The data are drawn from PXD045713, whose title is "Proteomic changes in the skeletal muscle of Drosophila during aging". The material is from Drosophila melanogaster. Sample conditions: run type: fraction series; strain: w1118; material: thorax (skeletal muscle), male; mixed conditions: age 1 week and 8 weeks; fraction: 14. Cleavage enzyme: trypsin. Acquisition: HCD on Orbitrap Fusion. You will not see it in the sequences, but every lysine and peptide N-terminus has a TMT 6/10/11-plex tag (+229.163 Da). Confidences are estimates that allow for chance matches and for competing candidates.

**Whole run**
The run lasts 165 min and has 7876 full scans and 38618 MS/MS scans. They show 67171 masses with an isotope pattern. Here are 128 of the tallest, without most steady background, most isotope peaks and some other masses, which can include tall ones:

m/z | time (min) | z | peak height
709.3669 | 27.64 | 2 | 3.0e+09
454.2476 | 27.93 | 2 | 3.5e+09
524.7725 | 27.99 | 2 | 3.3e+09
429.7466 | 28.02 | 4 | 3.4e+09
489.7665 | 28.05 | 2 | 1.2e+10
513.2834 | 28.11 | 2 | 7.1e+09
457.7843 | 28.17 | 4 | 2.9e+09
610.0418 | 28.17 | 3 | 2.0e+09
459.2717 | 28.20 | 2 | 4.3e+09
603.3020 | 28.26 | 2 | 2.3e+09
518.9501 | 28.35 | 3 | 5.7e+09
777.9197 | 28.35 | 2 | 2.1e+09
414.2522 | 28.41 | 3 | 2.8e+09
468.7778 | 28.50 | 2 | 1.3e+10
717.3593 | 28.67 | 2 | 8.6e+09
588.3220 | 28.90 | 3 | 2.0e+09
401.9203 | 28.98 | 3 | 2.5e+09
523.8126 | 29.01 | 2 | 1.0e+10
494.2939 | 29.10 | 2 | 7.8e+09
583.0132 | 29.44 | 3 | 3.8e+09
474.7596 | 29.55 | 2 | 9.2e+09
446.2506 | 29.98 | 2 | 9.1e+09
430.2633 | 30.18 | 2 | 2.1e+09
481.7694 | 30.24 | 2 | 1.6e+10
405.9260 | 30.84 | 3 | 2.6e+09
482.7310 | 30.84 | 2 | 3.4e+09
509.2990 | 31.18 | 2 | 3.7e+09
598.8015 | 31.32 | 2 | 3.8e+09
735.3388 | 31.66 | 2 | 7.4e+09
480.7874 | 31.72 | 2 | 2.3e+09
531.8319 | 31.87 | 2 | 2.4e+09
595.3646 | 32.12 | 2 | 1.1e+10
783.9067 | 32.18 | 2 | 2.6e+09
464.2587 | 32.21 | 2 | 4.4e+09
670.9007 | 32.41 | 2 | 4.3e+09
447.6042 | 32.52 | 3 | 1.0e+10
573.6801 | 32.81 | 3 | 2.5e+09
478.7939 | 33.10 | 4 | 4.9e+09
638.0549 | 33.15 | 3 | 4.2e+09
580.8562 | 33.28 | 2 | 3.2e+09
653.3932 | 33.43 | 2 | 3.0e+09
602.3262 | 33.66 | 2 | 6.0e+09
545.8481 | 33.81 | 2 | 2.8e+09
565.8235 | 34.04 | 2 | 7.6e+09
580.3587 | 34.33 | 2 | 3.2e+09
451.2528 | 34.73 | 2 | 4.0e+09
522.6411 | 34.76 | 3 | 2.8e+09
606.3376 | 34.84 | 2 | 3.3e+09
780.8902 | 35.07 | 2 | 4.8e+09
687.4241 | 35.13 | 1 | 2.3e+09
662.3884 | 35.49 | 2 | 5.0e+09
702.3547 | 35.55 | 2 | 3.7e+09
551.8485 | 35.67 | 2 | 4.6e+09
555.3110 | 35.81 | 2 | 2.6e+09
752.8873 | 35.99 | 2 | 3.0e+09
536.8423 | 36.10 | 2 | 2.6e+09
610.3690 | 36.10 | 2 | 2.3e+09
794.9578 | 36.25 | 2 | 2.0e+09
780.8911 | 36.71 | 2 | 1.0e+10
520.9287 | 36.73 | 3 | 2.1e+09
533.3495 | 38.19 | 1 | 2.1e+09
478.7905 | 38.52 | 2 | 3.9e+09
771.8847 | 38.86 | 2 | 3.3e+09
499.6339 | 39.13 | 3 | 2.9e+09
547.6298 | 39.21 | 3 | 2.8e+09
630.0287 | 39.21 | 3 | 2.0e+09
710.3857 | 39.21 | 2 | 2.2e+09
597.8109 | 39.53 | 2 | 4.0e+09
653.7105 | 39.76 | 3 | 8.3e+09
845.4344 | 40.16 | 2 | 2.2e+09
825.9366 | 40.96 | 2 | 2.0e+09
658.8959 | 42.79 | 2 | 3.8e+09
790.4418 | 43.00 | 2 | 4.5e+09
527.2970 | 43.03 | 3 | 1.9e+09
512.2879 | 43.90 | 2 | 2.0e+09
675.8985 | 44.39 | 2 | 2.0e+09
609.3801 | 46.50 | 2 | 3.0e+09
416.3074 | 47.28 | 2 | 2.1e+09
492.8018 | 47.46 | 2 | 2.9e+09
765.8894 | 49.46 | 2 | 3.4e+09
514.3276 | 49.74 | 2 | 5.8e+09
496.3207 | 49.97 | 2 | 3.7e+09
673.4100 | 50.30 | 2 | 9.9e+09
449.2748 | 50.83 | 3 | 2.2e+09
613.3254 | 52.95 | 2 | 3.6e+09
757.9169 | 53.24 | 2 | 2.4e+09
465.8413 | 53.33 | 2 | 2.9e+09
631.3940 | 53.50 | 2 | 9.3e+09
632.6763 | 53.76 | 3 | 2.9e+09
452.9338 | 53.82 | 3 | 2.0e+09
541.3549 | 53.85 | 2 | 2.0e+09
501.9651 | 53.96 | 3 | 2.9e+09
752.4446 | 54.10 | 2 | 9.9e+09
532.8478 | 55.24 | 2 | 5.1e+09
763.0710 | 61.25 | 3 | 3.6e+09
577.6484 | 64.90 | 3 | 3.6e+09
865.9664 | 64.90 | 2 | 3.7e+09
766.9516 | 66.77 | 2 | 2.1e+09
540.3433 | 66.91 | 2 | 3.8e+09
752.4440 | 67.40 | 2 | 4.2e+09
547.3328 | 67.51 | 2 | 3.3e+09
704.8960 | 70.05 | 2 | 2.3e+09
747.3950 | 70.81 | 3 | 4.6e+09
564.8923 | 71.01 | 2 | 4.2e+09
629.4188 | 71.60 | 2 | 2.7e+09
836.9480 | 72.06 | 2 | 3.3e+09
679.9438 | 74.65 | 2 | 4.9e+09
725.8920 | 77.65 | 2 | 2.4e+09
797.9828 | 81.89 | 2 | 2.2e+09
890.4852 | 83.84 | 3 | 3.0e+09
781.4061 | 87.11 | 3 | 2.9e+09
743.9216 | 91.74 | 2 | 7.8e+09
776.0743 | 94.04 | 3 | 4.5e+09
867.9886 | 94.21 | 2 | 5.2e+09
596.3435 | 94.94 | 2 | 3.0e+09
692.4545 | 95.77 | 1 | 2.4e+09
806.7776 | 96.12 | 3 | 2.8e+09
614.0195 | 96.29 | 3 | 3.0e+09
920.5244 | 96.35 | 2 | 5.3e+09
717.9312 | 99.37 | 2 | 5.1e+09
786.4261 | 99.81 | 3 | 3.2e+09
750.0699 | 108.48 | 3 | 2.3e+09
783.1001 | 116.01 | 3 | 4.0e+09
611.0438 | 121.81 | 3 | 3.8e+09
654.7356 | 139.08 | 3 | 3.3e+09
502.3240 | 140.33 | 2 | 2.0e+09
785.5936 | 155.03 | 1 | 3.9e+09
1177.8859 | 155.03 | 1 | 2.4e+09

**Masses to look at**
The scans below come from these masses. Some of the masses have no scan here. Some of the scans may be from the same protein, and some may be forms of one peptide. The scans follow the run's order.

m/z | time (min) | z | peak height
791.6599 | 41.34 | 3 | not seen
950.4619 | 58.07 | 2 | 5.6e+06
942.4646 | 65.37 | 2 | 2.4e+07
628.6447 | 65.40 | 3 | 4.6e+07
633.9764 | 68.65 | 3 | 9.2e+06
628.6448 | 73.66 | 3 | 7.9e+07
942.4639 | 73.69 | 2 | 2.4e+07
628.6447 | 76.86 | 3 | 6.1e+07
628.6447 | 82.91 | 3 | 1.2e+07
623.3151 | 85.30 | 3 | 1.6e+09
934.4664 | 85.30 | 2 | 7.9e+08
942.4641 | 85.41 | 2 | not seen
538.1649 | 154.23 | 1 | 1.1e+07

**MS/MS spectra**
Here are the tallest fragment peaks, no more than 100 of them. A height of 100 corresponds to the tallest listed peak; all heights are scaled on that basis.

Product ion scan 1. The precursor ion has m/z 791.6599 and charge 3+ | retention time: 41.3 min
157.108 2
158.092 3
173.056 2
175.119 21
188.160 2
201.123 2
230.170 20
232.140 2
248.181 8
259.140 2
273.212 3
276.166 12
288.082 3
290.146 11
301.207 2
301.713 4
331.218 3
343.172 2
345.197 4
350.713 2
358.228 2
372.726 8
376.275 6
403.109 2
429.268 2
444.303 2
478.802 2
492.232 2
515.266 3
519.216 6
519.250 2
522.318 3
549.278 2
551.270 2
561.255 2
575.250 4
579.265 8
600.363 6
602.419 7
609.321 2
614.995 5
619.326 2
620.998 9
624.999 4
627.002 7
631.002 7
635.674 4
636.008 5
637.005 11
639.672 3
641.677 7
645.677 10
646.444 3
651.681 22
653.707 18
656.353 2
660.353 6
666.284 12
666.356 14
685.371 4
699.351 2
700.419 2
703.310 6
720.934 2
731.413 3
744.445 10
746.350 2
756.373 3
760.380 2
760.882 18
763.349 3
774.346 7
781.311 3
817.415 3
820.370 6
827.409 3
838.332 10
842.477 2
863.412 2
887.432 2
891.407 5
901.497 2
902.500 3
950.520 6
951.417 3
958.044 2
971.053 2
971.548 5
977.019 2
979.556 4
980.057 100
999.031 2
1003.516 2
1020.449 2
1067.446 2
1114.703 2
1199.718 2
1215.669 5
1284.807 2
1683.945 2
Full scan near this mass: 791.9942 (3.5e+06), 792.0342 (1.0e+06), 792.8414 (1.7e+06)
Marked peaks: 175.119 y1 | 290.146 y2 | 519.216 y5 | 666.284 y6 | 781.311 y7 | 838.332 y8 | 951.417 y9 | 345.197 b1 | 492.232 b2 | 579.265 b3 | 763.349 b5 | 820.370 b6 | 891.407 b7 | 1020.449 b8 | 157.108 y1-H2O | 158.092 y1-NH3 | 515.266 b3-CH4SO | 561.255 b3-H2O | 699.351 b5-CH4SO | 756.373 b6-CH4SO | 827.409 b7-CH4SO | 551.270 a3 | 863.412 a7 | 230.170 whole tag
Rank 1: DM[Oxidation]SPSGAEDGDDLGDFGGDDR (firm)
From: Stretchin-Mlck, isoform R (Strn-Mlck, A1ZA73)

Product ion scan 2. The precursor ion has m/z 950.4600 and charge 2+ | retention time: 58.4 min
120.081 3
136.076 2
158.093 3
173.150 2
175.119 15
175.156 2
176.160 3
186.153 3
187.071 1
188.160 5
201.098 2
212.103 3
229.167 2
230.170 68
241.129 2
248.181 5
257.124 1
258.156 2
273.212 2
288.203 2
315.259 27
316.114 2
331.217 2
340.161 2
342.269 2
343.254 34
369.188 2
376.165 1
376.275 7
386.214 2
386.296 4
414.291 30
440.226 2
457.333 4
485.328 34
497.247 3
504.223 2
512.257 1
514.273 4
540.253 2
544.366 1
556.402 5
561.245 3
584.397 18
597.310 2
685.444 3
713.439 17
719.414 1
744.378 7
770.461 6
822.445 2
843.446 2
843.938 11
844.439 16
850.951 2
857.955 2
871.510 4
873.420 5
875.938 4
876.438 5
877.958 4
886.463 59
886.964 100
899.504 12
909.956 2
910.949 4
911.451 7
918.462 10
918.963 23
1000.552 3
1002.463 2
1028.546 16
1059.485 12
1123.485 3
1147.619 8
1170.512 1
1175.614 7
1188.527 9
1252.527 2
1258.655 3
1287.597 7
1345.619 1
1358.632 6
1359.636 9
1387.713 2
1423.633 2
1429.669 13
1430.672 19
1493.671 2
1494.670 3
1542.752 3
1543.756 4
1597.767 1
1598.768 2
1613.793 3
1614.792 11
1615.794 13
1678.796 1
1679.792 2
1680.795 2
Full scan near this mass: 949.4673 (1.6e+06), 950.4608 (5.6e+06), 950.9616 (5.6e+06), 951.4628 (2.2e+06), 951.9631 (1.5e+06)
Marked peaks: 175.119 y1 | 343.254 b1 | 414.291 b2 | 485.328 b3 | 584.397 b4 | 713.439 b5 | 770.461 b6 | 899.504 b7 | 1028.546 b8 | 1175.614 b9 | 158.093 y1-NH3 | 258.156 y2-CH4SO | 386.214 y3-CH4SO | 514.273 y4-CH4SO | 561.245 y4-NH3 | 1123.485 y9-CH4SO | 1252.527 y10-CH4SO | 1493.671 y13-CH4SO | 1258.655 b10-CH4SO | 315.259 a1 | 386.296 a2 | 457.333 a3 | 556.402 a4 | 685.444 a5 | 871.510 a7 | 1000.552 a8 | 1147.619 a9 | 918.462 p-CH4SO²⁺ | 316.114 internal-EGE | 120.081 Imm-F | 230.170 whole tag | 918.963 p-CH4SO²⁺ isotope | 1494.670 y13-CH4SO isotope
Rank 1: IAAVEGEEFM[Oxidation]QQM[Oxidation]R (firm)
From: Stretchin-Mlck, isoform R (Strn-Mlck, A1ZA73)

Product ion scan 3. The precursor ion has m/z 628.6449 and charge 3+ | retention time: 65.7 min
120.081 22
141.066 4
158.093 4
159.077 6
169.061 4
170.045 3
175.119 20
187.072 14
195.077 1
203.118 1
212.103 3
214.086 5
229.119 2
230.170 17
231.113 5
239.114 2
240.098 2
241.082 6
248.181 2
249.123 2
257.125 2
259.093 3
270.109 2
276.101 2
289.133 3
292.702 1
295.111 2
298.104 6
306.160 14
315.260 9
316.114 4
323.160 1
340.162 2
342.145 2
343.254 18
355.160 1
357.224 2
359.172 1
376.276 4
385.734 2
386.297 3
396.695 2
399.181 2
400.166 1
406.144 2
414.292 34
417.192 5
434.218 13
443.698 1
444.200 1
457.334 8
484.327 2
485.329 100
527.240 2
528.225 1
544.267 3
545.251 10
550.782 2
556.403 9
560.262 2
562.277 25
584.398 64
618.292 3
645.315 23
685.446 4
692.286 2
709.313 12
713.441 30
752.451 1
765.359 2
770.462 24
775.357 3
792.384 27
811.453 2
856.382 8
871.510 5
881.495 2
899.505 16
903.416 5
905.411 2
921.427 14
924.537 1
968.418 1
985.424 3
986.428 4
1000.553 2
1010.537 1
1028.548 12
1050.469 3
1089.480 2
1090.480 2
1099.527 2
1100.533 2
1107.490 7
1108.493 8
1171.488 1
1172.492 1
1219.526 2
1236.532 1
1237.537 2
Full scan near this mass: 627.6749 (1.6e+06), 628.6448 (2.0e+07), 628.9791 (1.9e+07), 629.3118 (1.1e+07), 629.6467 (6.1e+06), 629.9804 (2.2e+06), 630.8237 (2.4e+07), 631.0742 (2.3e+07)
Against scan 2, the neutral mass is about 15.99 Da lighter. Recurring here: scan 2's b2, b3, b4, b5, b6, b7, b8 and y1.
Marked peaks: 175.119 y1 | 306.160 y2 | 434.218 y3 | 562.277 y4 | 709.313 y5 | 355.160 y5²⁺ | 856.382 y6 | 985.424 y7 | 1171.488 y9 | 343.254 b1 | 414.292 b2 | 485.329 b3 | 584.398 b4 | 713.441 b5 | 770.462 b6 | 899.505 b7 | 1028.548 b8 | 158.093 y1-NH3 | 289.133 y2-NH3 | 417.192 y3-NH3 | 544.267 y4-H2O | 545.251 y4-NH3 | 645.315 y5-CH4SO | 692.286 y5-NH3 | 323.160 y5-CH4SO²⁺ | 792.384 y6-CH4SO | 921.427 y7-CH4SO | 1050.469 y8-CH4SO | 1107.490 y9-CH4SO | 1236.532 y10-CH4SO | 752.451 b6-H2O | 881.495 b7-H2O | 1010.537 b8-H2O | 315.260 a1 | 386.297 a2 | 457.334 a3 | 556.403 a4 | 685.446 a5 | 871.510 a7 | 1000.553 a8 | 159.077 internal-EG-CO | 169.061 internal-EG-H2O | 187.072 internal-EG | 229.119 internal-VE | 241.082 internal-EE-H2O | 257.125 internal-QQ | 259.093 internal-EE | 276.101 internal-M[Oxidation]Q | 295.111 internal-FM[Oxidation] | 298.104 internal-EGE-H2O | 316.114 internal-EGE | 120.081 Imm-F | 230.170 whole tag | 986.428 y7 isotope | 1108.493 y9-CH4SO isotope | 1172.492 y9 isotope | 1237.537 y10-CH4SO isotope
Rank 1: IAAVEGEEFM[Oxidation]QQMR (firm)
From: Stretchin-Mlck, isoform R (Strn-Mlck, A1ZA73)

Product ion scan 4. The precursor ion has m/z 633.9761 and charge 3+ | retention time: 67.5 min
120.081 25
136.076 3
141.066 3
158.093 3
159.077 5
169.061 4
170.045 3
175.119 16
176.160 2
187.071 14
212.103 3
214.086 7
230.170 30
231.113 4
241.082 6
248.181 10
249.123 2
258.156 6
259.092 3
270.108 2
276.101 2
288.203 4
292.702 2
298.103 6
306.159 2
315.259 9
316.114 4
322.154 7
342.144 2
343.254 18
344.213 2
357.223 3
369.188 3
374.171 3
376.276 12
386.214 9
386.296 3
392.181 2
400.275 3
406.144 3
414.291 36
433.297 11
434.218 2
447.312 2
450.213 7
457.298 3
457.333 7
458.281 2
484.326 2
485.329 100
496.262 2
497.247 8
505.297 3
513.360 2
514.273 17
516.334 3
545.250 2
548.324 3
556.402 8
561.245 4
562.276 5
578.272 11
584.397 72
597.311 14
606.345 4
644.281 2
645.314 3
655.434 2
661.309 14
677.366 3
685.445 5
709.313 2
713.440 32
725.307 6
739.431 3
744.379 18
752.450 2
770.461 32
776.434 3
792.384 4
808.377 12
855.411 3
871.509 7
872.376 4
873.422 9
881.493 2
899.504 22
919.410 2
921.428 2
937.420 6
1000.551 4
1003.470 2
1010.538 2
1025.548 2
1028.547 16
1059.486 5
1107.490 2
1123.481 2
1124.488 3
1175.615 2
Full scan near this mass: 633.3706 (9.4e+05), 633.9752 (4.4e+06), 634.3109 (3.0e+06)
Same neutral mass as scan 2, in a different charge state, but 9 min later. Shared peaks include that scan's b3, b4, b5, b6, b7, b8, b9 and y1.
Marked peaks: 175.119 y1 | 322.154 y2 | 450.213 y3 | 578.272 y4 | 725.307 y5 | 872.376 y6 | 343.254 b1 | 414.291 b2 | 485.329 b3 | 584.397 b4 | 713.440 b5 | 770.461 b6 | 899.504 b7 | 1028.547 b8 | 1175.615 b9 | 158.093 y1-NH3 | 258.156 y2-CH4SO | 386.214 y3-CH4SO | 514.273 y4-CH4SO | 561.245 y4-NH3 | 661.309 y5-CH4SO | 808.377 y6-CH4SO | 937.420 y7-CH4SO | 1123.481 y9-CH4SO | 752.450 b6-H2O | 881.493 b7-H2O | 1010.538 b8-H2O | 315.259 a1 | 386.296 a2 | 457.333 a3 | 556.402 a4 | 685.445 a5 | 871.509 a7 | 1000.551 a8 | 159.077 internal-EG-CO | 169.061 internal-EG-H2O | 187.071 internal-EG | 241.082 internal-EE-H2O | 259.092 internal-EE | 276.101 internal-M[Oxidation]Q | 298.103 internal-EGE-H2O | 316.114 internal-EGE | 120.081 Imm-F | 230.170 whole tag | 1124.488 y9-CH4SO isotope
Rank 1: IAAVEGEEFM[Oxidation]QQM[Oxidation]R (firm)
From: Stretchin-Mlck, isoform R (Strn-Mlck, A1ZA73)

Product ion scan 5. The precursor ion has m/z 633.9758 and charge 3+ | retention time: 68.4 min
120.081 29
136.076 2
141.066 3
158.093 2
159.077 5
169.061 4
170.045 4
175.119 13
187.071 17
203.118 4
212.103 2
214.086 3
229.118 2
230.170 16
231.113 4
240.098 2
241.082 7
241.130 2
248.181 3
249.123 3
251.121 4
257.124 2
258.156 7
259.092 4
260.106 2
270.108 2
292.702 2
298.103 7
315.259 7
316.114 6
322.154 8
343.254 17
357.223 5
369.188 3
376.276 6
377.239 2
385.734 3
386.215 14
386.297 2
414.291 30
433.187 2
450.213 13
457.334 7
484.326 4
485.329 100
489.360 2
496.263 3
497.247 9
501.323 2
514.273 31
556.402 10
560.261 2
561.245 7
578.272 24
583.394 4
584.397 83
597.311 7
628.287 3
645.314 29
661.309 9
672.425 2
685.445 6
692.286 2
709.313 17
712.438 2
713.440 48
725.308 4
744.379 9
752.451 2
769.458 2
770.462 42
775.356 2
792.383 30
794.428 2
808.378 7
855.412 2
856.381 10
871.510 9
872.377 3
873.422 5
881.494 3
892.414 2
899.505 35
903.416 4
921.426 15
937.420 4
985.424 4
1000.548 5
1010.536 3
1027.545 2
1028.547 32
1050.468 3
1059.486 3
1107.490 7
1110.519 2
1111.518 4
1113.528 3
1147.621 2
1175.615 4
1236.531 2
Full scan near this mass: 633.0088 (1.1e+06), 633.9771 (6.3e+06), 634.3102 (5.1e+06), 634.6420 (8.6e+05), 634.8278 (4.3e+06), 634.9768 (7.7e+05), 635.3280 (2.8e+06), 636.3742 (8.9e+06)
Same neutral mass as scan 2, at another charge, but 10 min later. The peaks in common include scan 2's b3, b4, b5, b6, b7, b8, b9 and y1.
Marked peaks: 175.119 y1 | 322.154 y2 | 450.213 y3 | 578.272 y4 | 725.308 y5 | 872.377 y6 | 343.254 b1 | 414.291 b2 | 485.329 b3 | 584.397 b4 | 713.440 b5 | 770.462 b6 | 899.505 b7 | 1028.547 b8 | 1175.615 b9 | 158.093 y1-NH3 | 258.156 y2-CH4SO | 386.215 y3-CH4SO | 433.187 y3-NH3 | 514.273 y4-CH4SO | 560.261 y4-H2O | 561.245 y4-NH3 | 661.309 y5-CH4SO | 808.378 y6-CH4SO | 937.420 y7-CH4SO | 752.451 b6-H2O | 881.494 b7-H2O | 1010.536 b8-H2O | 315.259 a1 | 386.297 a2 | 457.334 a3 | 556.402 a4 | 685.445 a5 | 871.510 a7 | 1000.548 a8 | 1147.621 a9 | 159.077 internal-EG-CO | 169.061 internal-EG-H2O | 187.071 internal-EG | 229.118 internal-VE | 241.082 internal-EE-H2O | 257.124 internal-QQ | 259.092 internal-EE | 298.103 internal-EGE-H2O | 316.114 internal-EGE | 120.081 Imm-F | 230.170 whole tag
Rank 1: IAAVEGEEFM[Oxidation]QQM[Oxidation]R (firm)
From: Stretchin-Mlck, isoform R (Strn-Mlck, A1ZA73)

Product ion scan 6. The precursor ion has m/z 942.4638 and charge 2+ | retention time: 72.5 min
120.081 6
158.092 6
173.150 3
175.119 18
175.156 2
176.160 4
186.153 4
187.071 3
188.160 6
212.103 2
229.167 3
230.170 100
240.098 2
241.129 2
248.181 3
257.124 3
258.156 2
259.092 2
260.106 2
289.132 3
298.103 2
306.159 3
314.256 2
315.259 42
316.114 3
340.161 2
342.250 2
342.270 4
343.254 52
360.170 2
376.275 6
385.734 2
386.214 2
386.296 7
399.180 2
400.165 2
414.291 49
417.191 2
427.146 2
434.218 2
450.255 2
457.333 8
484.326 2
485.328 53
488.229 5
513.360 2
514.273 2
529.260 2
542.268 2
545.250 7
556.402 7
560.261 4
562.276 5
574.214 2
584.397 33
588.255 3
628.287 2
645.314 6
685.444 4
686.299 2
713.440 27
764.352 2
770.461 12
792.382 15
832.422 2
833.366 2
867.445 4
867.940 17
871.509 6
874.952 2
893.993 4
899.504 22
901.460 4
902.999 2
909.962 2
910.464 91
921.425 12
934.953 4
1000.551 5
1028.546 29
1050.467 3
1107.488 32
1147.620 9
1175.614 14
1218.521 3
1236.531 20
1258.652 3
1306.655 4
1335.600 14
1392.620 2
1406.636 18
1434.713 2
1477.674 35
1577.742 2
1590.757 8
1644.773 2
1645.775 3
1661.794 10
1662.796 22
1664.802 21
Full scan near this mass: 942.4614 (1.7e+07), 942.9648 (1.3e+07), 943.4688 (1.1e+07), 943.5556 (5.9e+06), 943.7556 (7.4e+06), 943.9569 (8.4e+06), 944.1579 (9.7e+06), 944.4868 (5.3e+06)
Same neutral mass as scan 3, in a different charge state, but 7 min later. Recurring here: scan 3's b5, b6, b7, b8, y1, y2, y3 and y4.
Marked peaks: 175.119 y1 | 306.159 y2 | 434.218 y3 | 562.276 y4 | 343.254 b1 | 414.291 b2 | 485.328 b3 | 584.397 b4 | 713.440 b5 | 770.461 b6 | 899.504 b7 | 1028.546 b8 | 1175.614 b9 | 158.092 y1-NH3 | 289.132 y2-NH3 | 417.191 y3-NH3 | 545.250 y4-NH3 | 645.314 y5-CH4SO | 792.382 y6-CH4SO | 921.425 y7-CH4SO | 1050.467 y8-CH4SO | 1107.488 y9-CH4SO | 1236.531 y10-CH4SO | 1335.600 y11-CH4SO | 1406.636 y12-CH4SO | 1477.674 y13-CH4SO | 1258.652 b10-CH4SO | 315.259 a1 | 386.296 a2 | 457.333 a3 | 556.402 a4 | 685.444 a5 | 871.509 a7 | 1000.551 a8 | 1147.620 a9 | 910.464 p-CH4SO²⁺ | 298.103 internal-EGE-H2O | 316.114 internal-EGE | 120.081 Imm-F | 230.170 whole tag
Rank 1: IAAVEGEEFM[Oxidation]QQMR (firm)
From: Stretchin-Mlck, isoform R (Strn-Mlck, A1ZA73)

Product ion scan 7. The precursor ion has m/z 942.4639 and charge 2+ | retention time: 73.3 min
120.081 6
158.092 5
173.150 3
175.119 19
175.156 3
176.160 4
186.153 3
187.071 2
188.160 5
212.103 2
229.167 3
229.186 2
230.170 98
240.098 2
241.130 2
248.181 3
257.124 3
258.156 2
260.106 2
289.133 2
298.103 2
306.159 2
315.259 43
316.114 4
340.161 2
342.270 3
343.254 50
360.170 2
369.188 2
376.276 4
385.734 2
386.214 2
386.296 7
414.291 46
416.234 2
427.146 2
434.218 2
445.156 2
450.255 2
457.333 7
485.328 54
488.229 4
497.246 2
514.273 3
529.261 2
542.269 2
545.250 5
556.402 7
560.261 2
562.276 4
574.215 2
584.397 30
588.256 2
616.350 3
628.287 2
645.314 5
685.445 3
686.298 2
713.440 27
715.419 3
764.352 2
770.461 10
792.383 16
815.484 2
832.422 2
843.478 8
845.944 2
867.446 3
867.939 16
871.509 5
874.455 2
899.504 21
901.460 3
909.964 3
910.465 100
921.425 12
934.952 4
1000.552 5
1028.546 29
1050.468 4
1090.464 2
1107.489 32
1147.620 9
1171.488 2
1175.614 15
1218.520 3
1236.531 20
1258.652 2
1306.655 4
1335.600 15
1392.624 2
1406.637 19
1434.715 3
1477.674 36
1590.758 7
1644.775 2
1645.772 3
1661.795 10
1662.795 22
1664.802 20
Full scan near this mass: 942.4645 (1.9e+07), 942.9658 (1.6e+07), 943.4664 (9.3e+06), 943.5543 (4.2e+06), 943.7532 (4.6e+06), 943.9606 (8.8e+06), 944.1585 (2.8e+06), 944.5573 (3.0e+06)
The same precursor as scan 6. Shared peaks include that scan's b6, b7, b8, b9, y1, y2, y3 and y4.
Marked peaks: 175.119 y1 | 306.159 y2 | 434.218 y3 | 562.276 y4 | 1171.488 y9 | 343.254 b1 | 414.291 b2 | 485.328 b3 | 584.397 b4 | 713.440 b5 | 770.461 b6 | 899.504 b7 | 1028.546 b8 | 1175.614 b9 | 158.092 y1-NH3 | 289.133 y2-NH3 | 545.250 y4-NH3 | 645.314 y5-CH4SO | 792.383 y6-CH4SO | 921.425 y7-CH4SO | 1050.468 y8-CH4SO | 1107.489 y9-CH4SO | 1236.531 y10-CH4SO | 1335.600 y11-CH4SO | 1406.637 y12-CH4SO | 1477.674 y13-CH4SO | 1258.652 b10-CH4SO | 315.259 a1 | 386.296 a2 | 457.333 a3 | 556.402 a4 | 685.445 a5 | 871.509 a7 | 1000.552 a8 | 1147.620 a9 | 910.465 p-CH4SO²⁺ | 298.103 internal-EGE-H2O | 316.114 internal-EGE | 445.156 internal-EGEE | 120.081 Imm-F | 230.170 whole tag
Rank 1: IAAVEGEEFM[Oxidation]QQMR (firm)
From: Stretchin-Mlck, isoform R (Strn-Mlck, A1ZA73)

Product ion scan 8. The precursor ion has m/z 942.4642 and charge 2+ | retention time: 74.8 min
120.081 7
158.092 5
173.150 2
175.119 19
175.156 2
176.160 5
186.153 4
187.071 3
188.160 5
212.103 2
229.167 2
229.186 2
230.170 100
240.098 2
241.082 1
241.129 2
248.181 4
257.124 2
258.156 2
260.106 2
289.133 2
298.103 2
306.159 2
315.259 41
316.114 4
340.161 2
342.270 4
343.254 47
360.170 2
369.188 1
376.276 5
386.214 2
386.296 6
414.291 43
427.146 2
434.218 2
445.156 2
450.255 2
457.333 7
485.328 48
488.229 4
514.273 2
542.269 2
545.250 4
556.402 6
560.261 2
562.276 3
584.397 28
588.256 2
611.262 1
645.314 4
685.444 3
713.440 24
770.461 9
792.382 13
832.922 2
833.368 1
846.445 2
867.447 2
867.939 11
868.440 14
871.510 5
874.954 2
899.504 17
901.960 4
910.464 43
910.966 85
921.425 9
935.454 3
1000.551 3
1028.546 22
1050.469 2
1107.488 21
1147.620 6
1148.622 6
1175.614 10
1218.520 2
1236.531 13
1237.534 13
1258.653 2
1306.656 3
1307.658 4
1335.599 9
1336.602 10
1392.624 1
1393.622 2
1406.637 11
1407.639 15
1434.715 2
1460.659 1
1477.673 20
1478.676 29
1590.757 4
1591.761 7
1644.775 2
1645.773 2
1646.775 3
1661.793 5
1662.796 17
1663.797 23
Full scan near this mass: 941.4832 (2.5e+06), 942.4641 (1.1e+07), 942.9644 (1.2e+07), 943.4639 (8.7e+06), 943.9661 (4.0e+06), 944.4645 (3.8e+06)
Same precursor as scan 7. The peaks in common include scan 7's b6, b7, b8, b9, y1, y2, y3 and y4.
Marked peaks: 175.119 y1 | 306.159 y2 | 434.218 y3 | 562.276 y4 | 343.254 b1 | 414.291 b2 | 485.328 b3 | 584.397 b4 | 713.440 b5 | 770.461 b6 | 899.504 b7 | 1028.546 b8 | 1175.614 b9 | 158.092 y1-NH3 | 289.133 y2-NH3 | 545.250 y4-NH3 | 645.314 y5-CH4SO | 792.382 y6-CH4SO | 921.425 y7-CH4SO | 1050.469 y8-CH4SO | 1107.488 y9-CH4SO | 1236.531 y10-CH4SO | 1335.599 y11-CH4SO | 1406.637 y12-CH4SO | 1477.673 y13-CH4SO | 1258.653 b10-CH4SO | 315.259 a1 | 386.296 a2 | 457.333 a3 | 556.402 a4 | 685.444 a5 | 871.510 a7 | 1000.551 a8 | 1147.620 a9 | 910.464 p-CH4SO²⁺ | 298.103 internal-EGE-H2O | 316.114 internal-EGE | 445.156 internal-EGEE | 120.081 Imm-F | 230.170 whole tag | 910.966 p-CH4SO²⁺ isotope | 1148.622 a9 isotope | 1237.534 y10-CH4SO isotope | 1336.602 y11-CH4SO isotope | 1407.639 y12-CH4SO isotope | 1478.676 y13-CH4SO isotope
Rank 1: IAAVEGEEFM[Oxidation]QQMR (firm)
From: Stretchin-Mlck, isoform R (Strn-Mlck, A1ZA73)

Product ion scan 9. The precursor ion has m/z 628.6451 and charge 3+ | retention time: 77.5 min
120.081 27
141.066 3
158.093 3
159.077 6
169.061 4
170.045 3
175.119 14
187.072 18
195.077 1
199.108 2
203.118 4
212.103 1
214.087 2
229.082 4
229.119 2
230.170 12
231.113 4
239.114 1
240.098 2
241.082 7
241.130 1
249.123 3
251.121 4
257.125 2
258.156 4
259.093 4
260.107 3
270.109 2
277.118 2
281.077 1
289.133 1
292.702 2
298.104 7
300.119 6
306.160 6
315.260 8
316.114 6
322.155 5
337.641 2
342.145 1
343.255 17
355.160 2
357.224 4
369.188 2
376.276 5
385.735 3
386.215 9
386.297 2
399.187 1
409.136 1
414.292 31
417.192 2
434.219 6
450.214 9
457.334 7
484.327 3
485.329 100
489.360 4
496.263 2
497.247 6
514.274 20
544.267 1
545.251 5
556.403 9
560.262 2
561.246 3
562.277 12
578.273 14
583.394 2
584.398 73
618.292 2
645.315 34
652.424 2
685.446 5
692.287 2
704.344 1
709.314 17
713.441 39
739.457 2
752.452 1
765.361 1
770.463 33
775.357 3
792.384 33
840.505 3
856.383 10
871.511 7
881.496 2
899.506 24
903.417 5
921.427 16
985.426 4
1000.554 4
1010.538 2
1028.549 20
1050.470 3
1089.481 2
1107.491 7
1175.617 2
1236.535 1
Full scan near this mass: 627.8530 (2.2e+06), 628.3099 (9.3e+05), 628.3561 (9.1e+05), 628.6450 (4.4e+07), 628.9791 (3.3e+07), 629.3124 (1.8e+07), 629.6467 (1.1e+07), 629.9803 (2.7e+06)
Same neutral mass as scan 7, in a different charge state, but 4 min later. The peaks in common include scan 7's b6, b7, b8, b9, y1, y2, y3 and y4.
Marked peaks: 175.119 y1 | 306.160 y2 | 434.219 y3 | 562.277 y4 | 709.314 y5 | 355.160 y5²⁺ | 856.383 y6 | 985.426 y7 | 343.255 b1 | 414.292 b2 | 485.329 b3 | 584.398 b4 | 713.441 b5 | 770.463 b6 | 899.506 b7 | 1028.549 b8 | 1175.617 b9 | 158.093 y1-NH3 | 289.133 y2-NH3 | 417.192 y3-NH3 | 544.267 y4-H2O | 545.251 y4-NH3 | 645.315 y5-CH4SO | 692.287 y5-NH3 | 792.384 y6-CH4SO | 921.427 y7-CH4SO | 1050.470 y8-CH4SO | 1107.491 y9-CH4SO | 1236.535 y10-CH4SO | 752.452 b6-H2O | 881.496 b7-H2O | 1010.538 b8-H2O | 315.260 a1 | 386.297 a2 | 457.334 a3 | 556.403 a4 | 685.446 a5 | 871.511 a7 | 1000.554 a8 | 159.077 internal-EG-CO | 169.061 internal-EG-H2O | 187.072 internal-EG | 229.119 internal-VE | 241.082 internal-EE-H2O | 249.123 internal-EF-CO | 257.125 internal-QQ | 259.093 internal-EE | 260.107 internal-QM | 277.118 internal-EF | 298.104 internal-EGE-H2O | 316.114 internal-EGE | 120.081 Imm-F | 230.170 whole tag
Rank 1: IAAVEGEEFM[Oxidation]QQMR (firm)
From: Stretchin-Mlck, isoform R (Strn-Mlck, A1ZA73)

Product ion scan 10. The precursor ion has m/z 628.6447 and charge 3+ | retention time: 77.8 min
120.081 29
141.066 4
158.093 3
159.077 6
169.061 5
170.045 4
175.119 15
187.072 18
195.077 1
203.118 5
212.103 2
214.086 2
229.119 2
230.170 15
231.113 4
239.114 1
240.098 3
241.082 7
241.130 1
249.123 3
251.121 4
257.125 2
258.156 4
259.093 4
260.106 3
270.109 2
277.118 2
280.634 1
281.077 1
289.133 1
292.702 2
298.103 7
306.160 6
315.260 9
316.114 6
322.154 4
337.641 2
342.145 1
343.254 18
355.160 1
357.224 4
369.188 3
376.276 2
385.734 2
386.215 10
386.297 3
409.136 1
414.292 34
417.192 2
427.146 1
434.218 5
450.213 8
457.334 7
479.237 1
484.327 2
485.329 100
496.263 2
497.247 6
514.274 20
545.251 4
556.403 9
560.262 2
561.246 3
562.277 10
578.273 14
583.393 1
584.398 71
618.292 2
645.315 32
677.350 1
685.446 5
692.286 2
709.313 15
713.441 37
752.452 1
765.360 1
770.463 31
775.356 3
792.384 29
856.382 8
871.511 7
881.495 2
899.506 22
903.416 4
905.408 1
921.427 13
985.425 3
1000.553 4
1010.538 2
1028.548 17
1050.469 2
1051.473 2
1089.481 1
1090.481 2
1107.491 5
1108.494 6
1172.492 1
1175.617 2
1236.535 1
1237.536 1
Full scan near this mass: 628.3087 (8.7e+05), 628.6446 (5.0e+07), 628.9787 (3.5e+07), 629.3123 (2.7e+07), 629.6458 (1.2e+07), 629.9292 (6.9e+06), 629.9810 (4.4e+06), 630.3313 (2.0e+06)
Same precursor as scan 3, but 12 min later. Shared peaks include that scan's y1, y2, y3, y4, y5, y5²⁺, y6 and y7.
Marked peaks: 175.119 y1 | 306.160 y2 | 434.218 y3 | 562.277 y4 | 709.313 y5 | 355.160 y5²⁺ | 856.382 y6 | 985.425 y7 | 343.254 b1 | 414.292 b2 | 485.329 b3 | 584.398 b4 | 713.441 b5 | 770.463 b6 | 899.506 b7 | 1028.548 b8 | 1175.617 b9 | 158.093 y1-NH3 | 289.133 y2-NH3 | 417.192 y3-NH3 | 545.251 y4-NH3 | 645.315 y5-CH4SO | 692.286 y5-NH3 | 792.384 y6-CH4SO | 921.427 y7-CH4SO | 1050.469 y8-CH4SO | 1107.491 y9-CH4SO | 1236.535 y10-CH4SO | 752.452 b6-H2O | 881.495 b7-H2O | 1010.538 b8-H2O | 315.260 a1 | 386.297 a2 | 457.334 a3 | 556.403 a4 | 685.446 a5 | 871.511 a7 | 1000.553 a8 | 159.077 internal-EG-CO | 169.061 internal-EG-H2O | 187.072 internal-EG | 229.119 internal-VE | 241.082 internal-EE-H2O | 249.123 internal-EF-CO | 257.125 internal-QQ | 259.093 internal-EE | 260.106 internal-QM | 277.118 internal-EF | 298.103 internal-EGE-H2O | 316.114 internal-EGE | 120.081 Imm-F | 230.170 whole tag | 1051.473 y8-CH4SO isotope | 1108.494 y9-CH4SO isotope | 1237.536 y10-CH4SO isotope
Rank 1: IAAVEGEEFM[Oxidation]QQMR (good)
From: Stretchin-Mlck, isoform R (Strn-Mlck, A1ZA73)

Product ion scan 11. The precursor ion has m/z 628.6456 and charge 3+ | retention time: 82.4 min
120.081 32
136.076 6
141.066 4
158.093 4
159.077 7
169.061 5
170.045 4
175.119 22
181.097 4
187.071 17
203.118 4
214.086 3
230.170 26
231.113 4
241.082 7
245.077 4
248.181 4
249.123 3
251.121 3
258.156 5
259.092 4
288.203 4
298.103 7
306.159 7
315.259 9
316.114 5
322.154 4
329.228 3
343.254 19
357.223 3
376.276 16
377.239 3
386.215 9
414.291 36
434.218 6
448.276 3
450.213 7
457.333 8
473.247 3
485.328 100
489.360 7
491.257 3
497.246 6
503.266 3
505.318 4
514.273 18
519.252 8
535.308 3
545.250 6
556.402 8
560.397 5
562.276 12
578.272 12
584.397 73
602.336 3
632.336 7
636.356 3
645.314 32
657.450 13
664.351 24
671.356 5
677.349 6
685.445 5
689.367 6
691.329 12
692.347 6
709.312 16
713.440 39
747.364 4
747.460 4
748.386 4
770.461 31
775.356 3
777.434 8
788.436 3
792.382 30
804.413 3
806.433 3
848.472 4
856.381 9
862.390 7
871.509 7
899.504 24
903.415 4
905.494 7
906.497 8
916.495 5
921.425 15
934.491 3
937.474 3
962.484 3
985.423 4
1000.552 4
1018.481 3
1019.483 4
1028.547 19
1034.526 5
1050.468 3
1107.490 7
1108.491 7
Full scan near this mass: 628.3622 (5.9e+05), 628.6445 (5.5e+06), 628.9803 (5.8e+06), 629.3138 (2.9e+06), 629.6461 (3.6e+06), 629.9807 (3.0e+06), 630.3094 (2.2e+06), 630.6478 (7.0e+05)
Same neutral mass as scan 8, at another charge, but 8 min later. Shared peaks include that scan's b5, b6, b7, b8, y1, y2, y3 and y4.
Marked peaks: 175.119 y1 | 306.159 y2 | 434.218 y3 | 562.276 y4 | 709.312 y5 | 856.381 y6 | 985.423 y7 | 343.254 b1 | 414.291 b2 | 485.328 b3 | 584.397 b4 | 713.440 b5 | 770.461 b6 | 899.504 b7 | 1028.547 b8 | 158.093 y1-NH3 | 545.250 y4-NH3 | 645.314 y5-CH4SO | 792.382 y6-CH4SO | 921.425 y7-CH4SO | 1050.468 y8-CH4SO | 1107.490 y9-CH4SO | 315.259 a1 | 457.333 a3 | 556.402 a4 | 685.445 a5 | 871.509 a7 | 1000.552 a8 | 159.077 internal-EG-CO | 169.061 internal-EG-H2O | 187.071 internal-EG | 241.082 internal-EE-H2O | 259.092 internal-EE | 298.103 internal-EGE-H2O | 316.114 internal-EGE | 120.081 Imm-F | 230.170 whole tag | 1108.491 y9-CH4SO isotope
Rank 1: IAAVEGEEFM[Oxidation]QQMR (good)
From: Stretchin-Mlck, isoform R (Strn-Mlck, A1ZA73)

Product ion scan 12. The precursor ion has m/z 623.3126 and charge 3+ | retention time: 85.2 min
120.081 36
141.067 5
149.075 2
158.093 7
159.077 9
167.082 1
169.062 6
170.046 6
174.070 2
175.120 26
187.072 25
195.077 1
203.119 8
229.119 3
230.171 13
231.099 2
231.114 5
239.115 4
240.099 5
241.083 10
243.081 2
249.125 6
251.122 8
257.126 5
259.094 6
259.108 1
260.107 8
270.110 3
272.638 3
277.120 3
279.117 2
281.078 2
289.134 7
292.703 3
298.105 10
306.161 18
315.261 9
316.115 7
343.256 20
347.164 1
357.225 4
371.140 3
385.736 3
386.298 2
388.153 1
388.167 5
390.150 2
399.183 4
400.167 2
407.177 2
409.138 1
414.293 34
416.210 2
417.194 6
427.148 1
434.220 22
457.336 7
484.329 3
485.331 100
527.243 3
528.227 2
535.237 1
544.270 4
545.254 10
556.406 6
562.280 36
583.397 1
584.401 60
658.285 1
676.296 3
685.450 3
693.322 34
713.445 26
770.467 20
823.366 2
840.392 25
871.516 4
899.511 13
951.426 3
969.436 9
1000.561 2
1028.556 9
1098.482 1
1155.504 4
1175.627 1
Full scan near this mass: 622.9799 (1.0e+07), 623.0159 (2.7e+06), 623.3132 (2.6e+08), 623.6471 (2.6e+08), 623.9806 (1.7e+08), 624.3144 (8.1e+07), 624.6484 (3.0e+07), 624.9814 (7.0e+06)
Compared with scan 10, this peptide measures about 16.00 Da lighter. Recurring here: scan 10's b6, b7, b8, b9, y1, y2, y3 and y4. Moved by the same mass, divided by the ion's charge: that scan's y5 to 693.322, y5²⁺ to 347.164, y6 to 840.392, y7 to 969.436.
Marked peaks: 175.120 y1 | 306.161 y2 | 434.220 y3 | 562.280 y4 | 693.322 y5 | 347.164 y5²⁺ | 840.392 y6 | 969.436 y7 | 1098.482 y8 | 1155.504 y9 | 343.256 b1 | 414.293 b2 | 485.331 b3 | 584.401 b4 | 713.445 b5 | 770.467 b6 | 899.511 b7 | 1028.556 b8 | 1175.627 b9 | 158.093 y1-NH3 | 289.134 y2-NH3 | 416.210 y3-H2O | 417.194 y3-NH3 | 544.270 y4-H2O | 545.254 y4-NH3 | 676.296 y5-NH3 | 823.366 y6-NH3 | 951.426 y7-H2O | 315.261 a1 | 386.298 a2 | 457.336 a3 | 556.406 a4 | 685.450 a5 | 871.516 a7 | 1000.561 a8 | 159.077 internal-EG-CO | 169.062 internal-EG-H2O | 187.072 internal-EG | 229.119 internal-VE | 231.099 internal-EE-CO | 241.083 internal-EE-H2O | 249.125 internal-EF-CO | 251.122 internal-FM-CO | 257.126 internal-QQ | 259.094 internal-EE | 259.108 internal-EF-H2O | 260.107 internal-MQ | 277.120 internal-EF | 279.117 internal-FM | 298.105 internal-EGE-H2O | 316.115 internal-EGE | 388.167 internal-MQQ | 407.177 internal-FMQ | 535.237 internal-FMQQ | 120.081 Imm-F | 230.171 whole tag
Rank 1: IAAVEGEEFMQQMR (firm)
From: Stretchin-Mlck, isoform R (Strn-Mlck, A1ZA73)

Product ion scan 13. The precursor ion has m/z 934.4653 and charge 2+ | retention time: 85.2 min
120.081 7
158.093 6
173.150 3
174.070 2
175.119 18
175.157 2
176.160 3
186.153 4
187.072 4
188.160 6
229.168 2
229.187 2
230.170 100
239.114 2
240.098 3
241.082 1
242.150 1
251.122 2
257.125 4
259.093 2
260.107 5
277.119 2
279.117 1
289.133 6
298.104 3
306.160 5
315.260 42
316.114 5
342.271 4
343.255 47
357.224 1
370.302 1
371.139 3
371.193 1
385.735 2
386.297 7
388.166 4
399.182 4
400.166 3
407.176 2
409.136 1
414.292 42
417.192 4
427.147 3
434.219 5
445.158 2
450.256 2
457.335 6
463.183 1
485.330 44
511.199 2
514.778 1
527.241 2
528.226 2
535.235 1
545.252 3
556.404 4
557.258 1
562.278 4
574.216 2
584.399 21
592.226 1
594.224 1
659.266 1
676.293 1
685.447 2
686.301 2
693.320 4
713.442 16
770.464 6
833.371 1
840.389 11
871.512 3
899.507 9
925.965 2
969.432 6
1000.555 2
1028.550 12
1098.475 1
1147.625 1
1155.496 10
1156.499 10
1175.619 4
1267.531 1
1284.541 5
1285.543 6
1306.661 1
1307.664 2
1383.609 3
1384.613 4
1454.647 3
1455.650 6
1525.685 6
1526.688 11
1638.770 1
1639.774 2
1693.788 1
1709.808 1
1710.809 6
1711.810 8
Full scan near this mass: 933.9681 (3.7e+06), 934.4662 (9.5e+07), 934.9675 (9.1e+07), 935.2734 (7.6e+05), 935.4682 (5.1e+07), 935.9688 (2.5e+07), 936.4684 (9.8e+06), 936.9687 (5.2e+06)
Same neutral mass as scan 12, in a different charge state and at about the same time. Shared peaks include scan 12's y2, y3, y4, y5, y6, y7, y8 and y9.
Marked peaks: 175.119 y1 | 306.160 y2 | 434.219 y3 | 562.278 y4 | 693.320 y5 | 840.389 y6 | 969.432 y7 | 1098.475 y8 | 1155.496 y9 | 1284.541 y10 | 1383.609 y11 | 1454.647 y12 | 1525.685 y13 | 343.255 b1 | 414.292 b2 | 485.330 b3 | 584.399 b4 | 713.442 b5 | 770.464 b6 | 899.507 b7 | 1028.550 b8 | 1175.619 b9 | 1306.661 b10 | 158.093 y1-NH3 | 289.133 y2-NH3 | 417.192 y3-NH3 | 545.252 y4-NH3 | 676.293 y5-NH3 | 315.260 a1 | 386.297 a2 | 457.335 a3 | 556.404 a4 | 685.447 a5 | 871.512 a7 | 1000.555 a8 | 1147.625 a9 | 187.072 internal-EG | 241.082 internal-EE-H2O | 242.150 internal-AAV | 251.122 internal-FM-CO | 257.125 internal-QQ | 259.093 internal-EE | 260.107 internal-MQ | 277.119 internal-EF | 279.117 internal-FM | 298.104 internal-EGE-H2O | 316.114 internal-EGE | 371.193 internal-AAVE | 388.166 internal-MQQ | 407.176 internal-FMQ | 445.158 internal-EGEE | 463.183 internal-GEEF | 535.235 internal-FMQQ | 120.081 Imm-F | 230.170 whole tag | 1156.499 y9 isotope | 1285.543 y10 isotope | 1307.664 b10 isotope | 1384.613 y11 isotope | 1455.650 y12 isotope | 1526.688 y13 isotope
Rank 1: IAAVEGEEFMQQMR (firm)
From: Stretchin-Mlck, isoform R (Strn-Mlck, A1ZA73)

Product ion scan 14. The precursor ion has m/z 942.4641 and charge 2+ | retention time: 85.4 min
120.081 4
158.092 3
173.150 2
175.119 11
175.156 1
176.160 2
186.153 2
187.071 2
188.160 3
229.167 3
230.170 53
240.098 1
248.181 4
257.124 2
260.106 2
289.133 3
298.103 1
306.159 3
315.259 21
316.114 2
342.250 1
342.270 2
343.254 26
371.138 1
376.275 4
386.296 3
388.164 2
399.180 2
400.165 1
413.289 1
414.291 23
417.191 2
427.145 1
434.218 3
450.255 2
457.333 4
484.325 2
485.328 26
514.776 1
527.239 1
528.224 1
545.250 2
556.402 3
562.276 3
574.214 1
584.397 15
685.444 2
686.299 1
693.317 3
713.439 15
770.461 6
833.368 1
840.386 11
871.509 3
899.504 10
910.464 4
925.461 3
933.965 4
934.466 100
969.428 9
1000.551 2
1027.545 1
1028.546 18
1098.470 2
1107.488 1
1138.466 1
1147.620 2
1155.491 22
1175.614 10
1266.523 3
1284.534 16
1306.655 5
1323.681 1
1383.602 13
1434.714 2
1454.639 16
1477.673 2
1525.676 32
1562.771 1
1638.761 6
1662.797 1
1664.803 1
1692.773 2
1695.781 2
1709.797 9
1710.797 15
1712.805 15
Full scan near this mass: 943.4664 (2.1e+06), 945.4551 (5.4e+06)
The same neutral mass as scan 9, at another charge, but 8 min later. Recurring here: scan 9's b6, b7, b8, b9, y1, y2, y3 and y4.
Marked peaks: 175.119 y1 | 306.159 y2 | 434.218 y3 | 562.276 y4 | 343.254 b1 | 414.291 b2 | 485.328 b3 | 584.397 b4 | 713.439 b5 | 770.461 b6 | 899.504 b7 | 1028.546 b8 | 1175.614 b9 | 1709.797 b13 | 158.092 y1-NH3 | 289.133 y2-NH3 | 417.191 y3-NH3 | 545.250 y4-NH3 | 1107.488 y9-CH4SO | 1477.673 y13-CH4SO | 1692.773 b13-NH3 | 315.259 a1 | 386.296 a2 | 457.333 a3 | 556.402 a4 | 685.444 a5 | 871.509 a7 | 1000.551 a8 | 1147.620 a9 | 910.464 p-CH4SO²⁺ | 298.103 internal-EGE-H2O | 316.114 internal-EGE | 388.164 internal-QQM | 120.081 Imm-F | 230.170 whole tag | 1710.797 b13 isotope
Rank 1: IAAVEGEEFM[Oxidation]QQMR (firm)
From: Stretchin-Mlck, isoform R (Strn-Mlck, A1ZA73)

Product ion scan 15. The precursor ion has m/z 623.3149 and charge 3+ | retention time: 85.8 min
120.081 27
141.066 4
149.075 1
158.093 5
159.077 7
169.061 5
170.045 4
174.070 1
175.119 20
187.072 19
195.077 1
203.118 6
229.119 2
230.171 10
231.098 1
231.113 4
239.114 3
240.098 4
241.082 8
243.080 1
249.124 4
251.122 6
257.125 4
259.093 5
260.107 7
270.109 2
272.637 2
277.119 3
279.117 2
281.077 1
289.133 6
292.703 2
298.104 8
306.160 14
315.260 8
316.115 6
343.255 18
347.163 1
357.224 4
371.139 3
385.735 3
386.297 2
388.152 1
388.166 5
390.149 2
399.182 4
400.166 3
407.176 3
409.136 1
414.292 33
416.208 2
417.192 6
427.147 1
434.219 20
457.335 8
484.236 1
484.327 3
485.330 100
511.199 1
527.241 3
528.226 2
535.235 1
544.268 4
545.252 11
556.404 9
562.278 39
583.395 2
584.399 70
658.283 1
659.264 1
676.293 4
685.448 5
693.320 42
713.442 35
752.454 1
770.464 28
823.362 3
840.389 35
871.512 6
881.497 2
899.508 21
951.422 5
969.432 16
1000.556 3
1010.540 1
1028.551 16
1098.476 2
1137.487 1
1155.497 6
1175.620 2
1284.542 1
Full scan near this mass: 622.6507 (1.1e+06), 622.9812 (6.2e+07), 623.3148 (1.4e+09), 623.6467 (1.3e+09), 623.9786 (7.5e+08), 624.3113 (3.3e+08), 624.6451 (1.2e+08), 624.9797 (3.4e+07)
The same neutral mass as scan 13, at another charge. Recurring here: scan 13's y3, y4, y5, y6, y7, y8, y9 and y10.
Marked peaks: 175.119 y1 | 306.160 y2 | 434.219 y3 | 562.278 y4 | 693.320 y5 | 347.163 y5²⁺ | 840.389 y6 | 969.432 y7 | 1098.476 y8 | 1155.497 y9 | 1284.542 y10 | 343.255 b1 | 414.292 b2 | 485.330 b3 | 584.399 b4 | 713.442 b5 | 770.464 b6 | 899.508 b7 | 1028.551 b8 | 1175.620 b9 | 158.093 y1-NH3 | 289.133 y2-NH3 | 416.208 y3-H2O | 417.192 y3-NH3 | 544.268 y4-H2O | 545.252 y4-NH3 | 676.293 y5-NH3 | 823.362 y6-NH3 | 951.422 y7-H2O | 1137.487 y9-H2O | 752.454 b6-H2O | 881.497 b7-H2O | 1010.540 b8-H2O | 315.260 a1 | 386.297 a2 | 457.335 a3 | 556.404 a4 | 685.448 a5 | 871.512 a7 | 1000.556 a8 | 159.077 internal-EG-CO | 169.061 internal-EG-H2O | 187.072 internal-EG | 229.119 internal-VE | 231.098 internal-EE-CO | 241.082 internal-EE-H2O | 249.124 internal-EF-CO | 251.122 internal-FM-CO | 257.125 internal-QQ | 259.093 internal-EE | 260.107 internal-MQ | 277.119 internal-EF | 279.117 internal-FM | 298.104 internal-EGE-H2O | 316.115 internal-EGE | 388.166 internal-MQQ | 407.176 internal-FMQ | 535.235 internal-FMQQ | 120.081 Imm-F | 230.171 whole tag
Rank 1: IAAVEGEEFMQQMR (firm)
From: Stretchin-Mlck, isoform R (Strn-Mlck, A1ZA73)

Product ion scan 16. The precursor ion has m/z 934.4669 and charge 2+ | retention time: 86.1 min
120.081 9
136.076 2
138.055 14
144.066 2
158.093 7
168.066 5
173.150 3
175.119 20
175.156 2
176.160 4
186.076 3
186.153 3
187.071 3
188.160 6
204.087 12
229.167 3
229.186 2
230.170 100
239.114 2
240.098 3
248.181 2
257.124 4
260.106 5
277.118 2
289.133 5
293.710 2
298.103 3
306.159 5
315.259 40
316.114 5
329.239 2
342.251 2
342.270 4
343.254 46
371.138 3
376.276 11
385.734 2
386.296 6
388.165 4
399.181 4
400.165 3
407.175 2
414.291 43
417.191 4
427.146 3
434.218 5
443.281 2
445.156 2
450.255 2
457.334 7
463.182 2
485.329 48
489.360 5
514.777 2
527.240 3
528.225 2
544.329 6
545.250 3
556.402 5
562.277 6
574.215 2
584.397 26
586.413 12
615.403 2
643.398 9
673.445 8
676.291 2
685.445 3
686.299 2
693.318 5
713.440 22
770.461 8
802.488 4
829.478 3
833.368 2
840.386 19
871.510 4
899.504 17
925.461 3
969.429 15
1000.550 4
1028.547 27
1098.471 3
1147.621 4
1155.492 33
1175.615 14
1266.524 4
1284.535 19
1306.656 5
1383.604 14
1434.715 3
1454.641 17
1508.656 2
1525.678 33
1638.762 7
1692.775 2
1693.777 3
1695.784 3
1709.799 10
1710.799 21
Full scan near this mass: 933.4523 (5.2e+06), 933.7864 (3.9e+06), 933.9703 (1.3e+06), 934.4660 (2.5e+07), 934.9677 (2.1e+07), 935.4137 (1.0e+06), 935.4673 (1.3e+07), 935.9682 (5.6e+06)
The same precursor as scan 13. Recurring here: that scan's y6, y7, y8, y9, y10, y11, y12 and y13.
Marked peaks: 175.119 y1 | 306.159 y2 | 434.218 y3 | 562.277 y4 | 693.318 y5 | 840.386 y6 | 969.429 y7 | 1098.471 y8 | 1155.492 y9 | 1284.535 y10 | 1383.604 y11 | 1454.641 y12 | 1525.678 y13 | 343.254 b1 | 414.291 b2 | 485.329 b3 | 584.397 b4 | 713.440 b5 | 770.461 b6 | 899.504 b7 | 1028.547 b8 | 1175.615 b9 | 1306.656 b10 | 1434.715 b11 | 158.093 y1-NH3 | 289.133 y2-NH3 | 417.191 y3-NH3 | 545.250 y4-NH3 | 676.291 y5-NH3 | 1266.524 y10-H2O | 1508.656 y13-NH3 | 315.259 a1 | 386.296 a2 | 457.334 a3 | 556.402 a4 | 685.445 a5 | 871.510 a7 | 1000.550 a8 | 1147.621 a9 | 925.461 p-H2O²⁺ | 187.071 internal-EG | 257.124 internal-QQ | 260.106 internal-MQ | 277.118 internal-EF | 298.103 internal-EGE-H2O | 316.114 internal-EGE | 388.165 internal-MQQ | 407.175 internal-FMQ | 445.156 internal-EGEE | 463.182 internal-GEEF | 120.081 Imm-F | 230.170 whole tag
Rank 1: IAAVEGEEFMQQMR (firm)
From: Stretchin-Mlck, isoform R (Strn-Mlck, A1ZA73)

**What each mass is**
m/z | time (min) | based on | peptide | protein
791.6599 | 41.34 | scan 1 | DM[Oxidation]SPSGAEDGDDLGDFGGDDR | Strn-Mlck
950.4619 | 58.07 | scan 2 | IAAVEGEEFM[Oxidation]QQM[Oxidation]R | Strn-Mlck
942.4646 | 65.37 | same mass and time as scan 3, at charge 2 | IAAVEGEEFM[Oxidation]QQMR | Strn-Mlck
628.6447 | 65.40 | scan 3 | IAAVEGEEFM[Oxidation]QQMR | Strn-Mlck
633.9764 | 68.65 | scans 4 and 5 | IAAVEGEEFM[Oxidation]QQM[Oxidation]R | Strn-Mlck
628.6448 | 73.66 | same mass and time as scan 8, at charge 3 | IAAVEGEEFM[Oxidation]QQMR | Strn-Mlck
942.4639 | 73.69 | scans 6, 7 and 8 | IAAVEGEEFM[Oxidation]QQMR | Strn-Mlck
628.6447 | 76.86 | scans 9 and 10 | IAAVEGEEFM[Oxidation]QQMR | Strn-Mlck
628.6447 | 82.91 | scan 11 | IAAVEGEEFM[Oxidation]QQMR | Strn-Mlck
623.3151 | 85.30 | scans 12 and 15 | IAAVEGEEFMQQMR | Strn-Mlck
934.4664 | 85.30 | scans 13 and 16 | IAAVEGEEFMQQMR | Strn-Mlck
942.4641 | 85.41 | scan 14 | IAAVEGEEFM[Oxidation]QQMR | Strn-Mlck
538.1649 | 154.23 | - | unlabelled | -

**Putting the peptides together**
- Scans 1, 2, 3, 4, 5, 6, 7, 8, 9, 10, 11, 12, 13, 14, 15 and 16: 2 peptides of Stretchin-Mlck, isoform R (Strn-Mlck, A1ZA73). These scans cover residues 190-210 and 416-429 of its 1918 residues.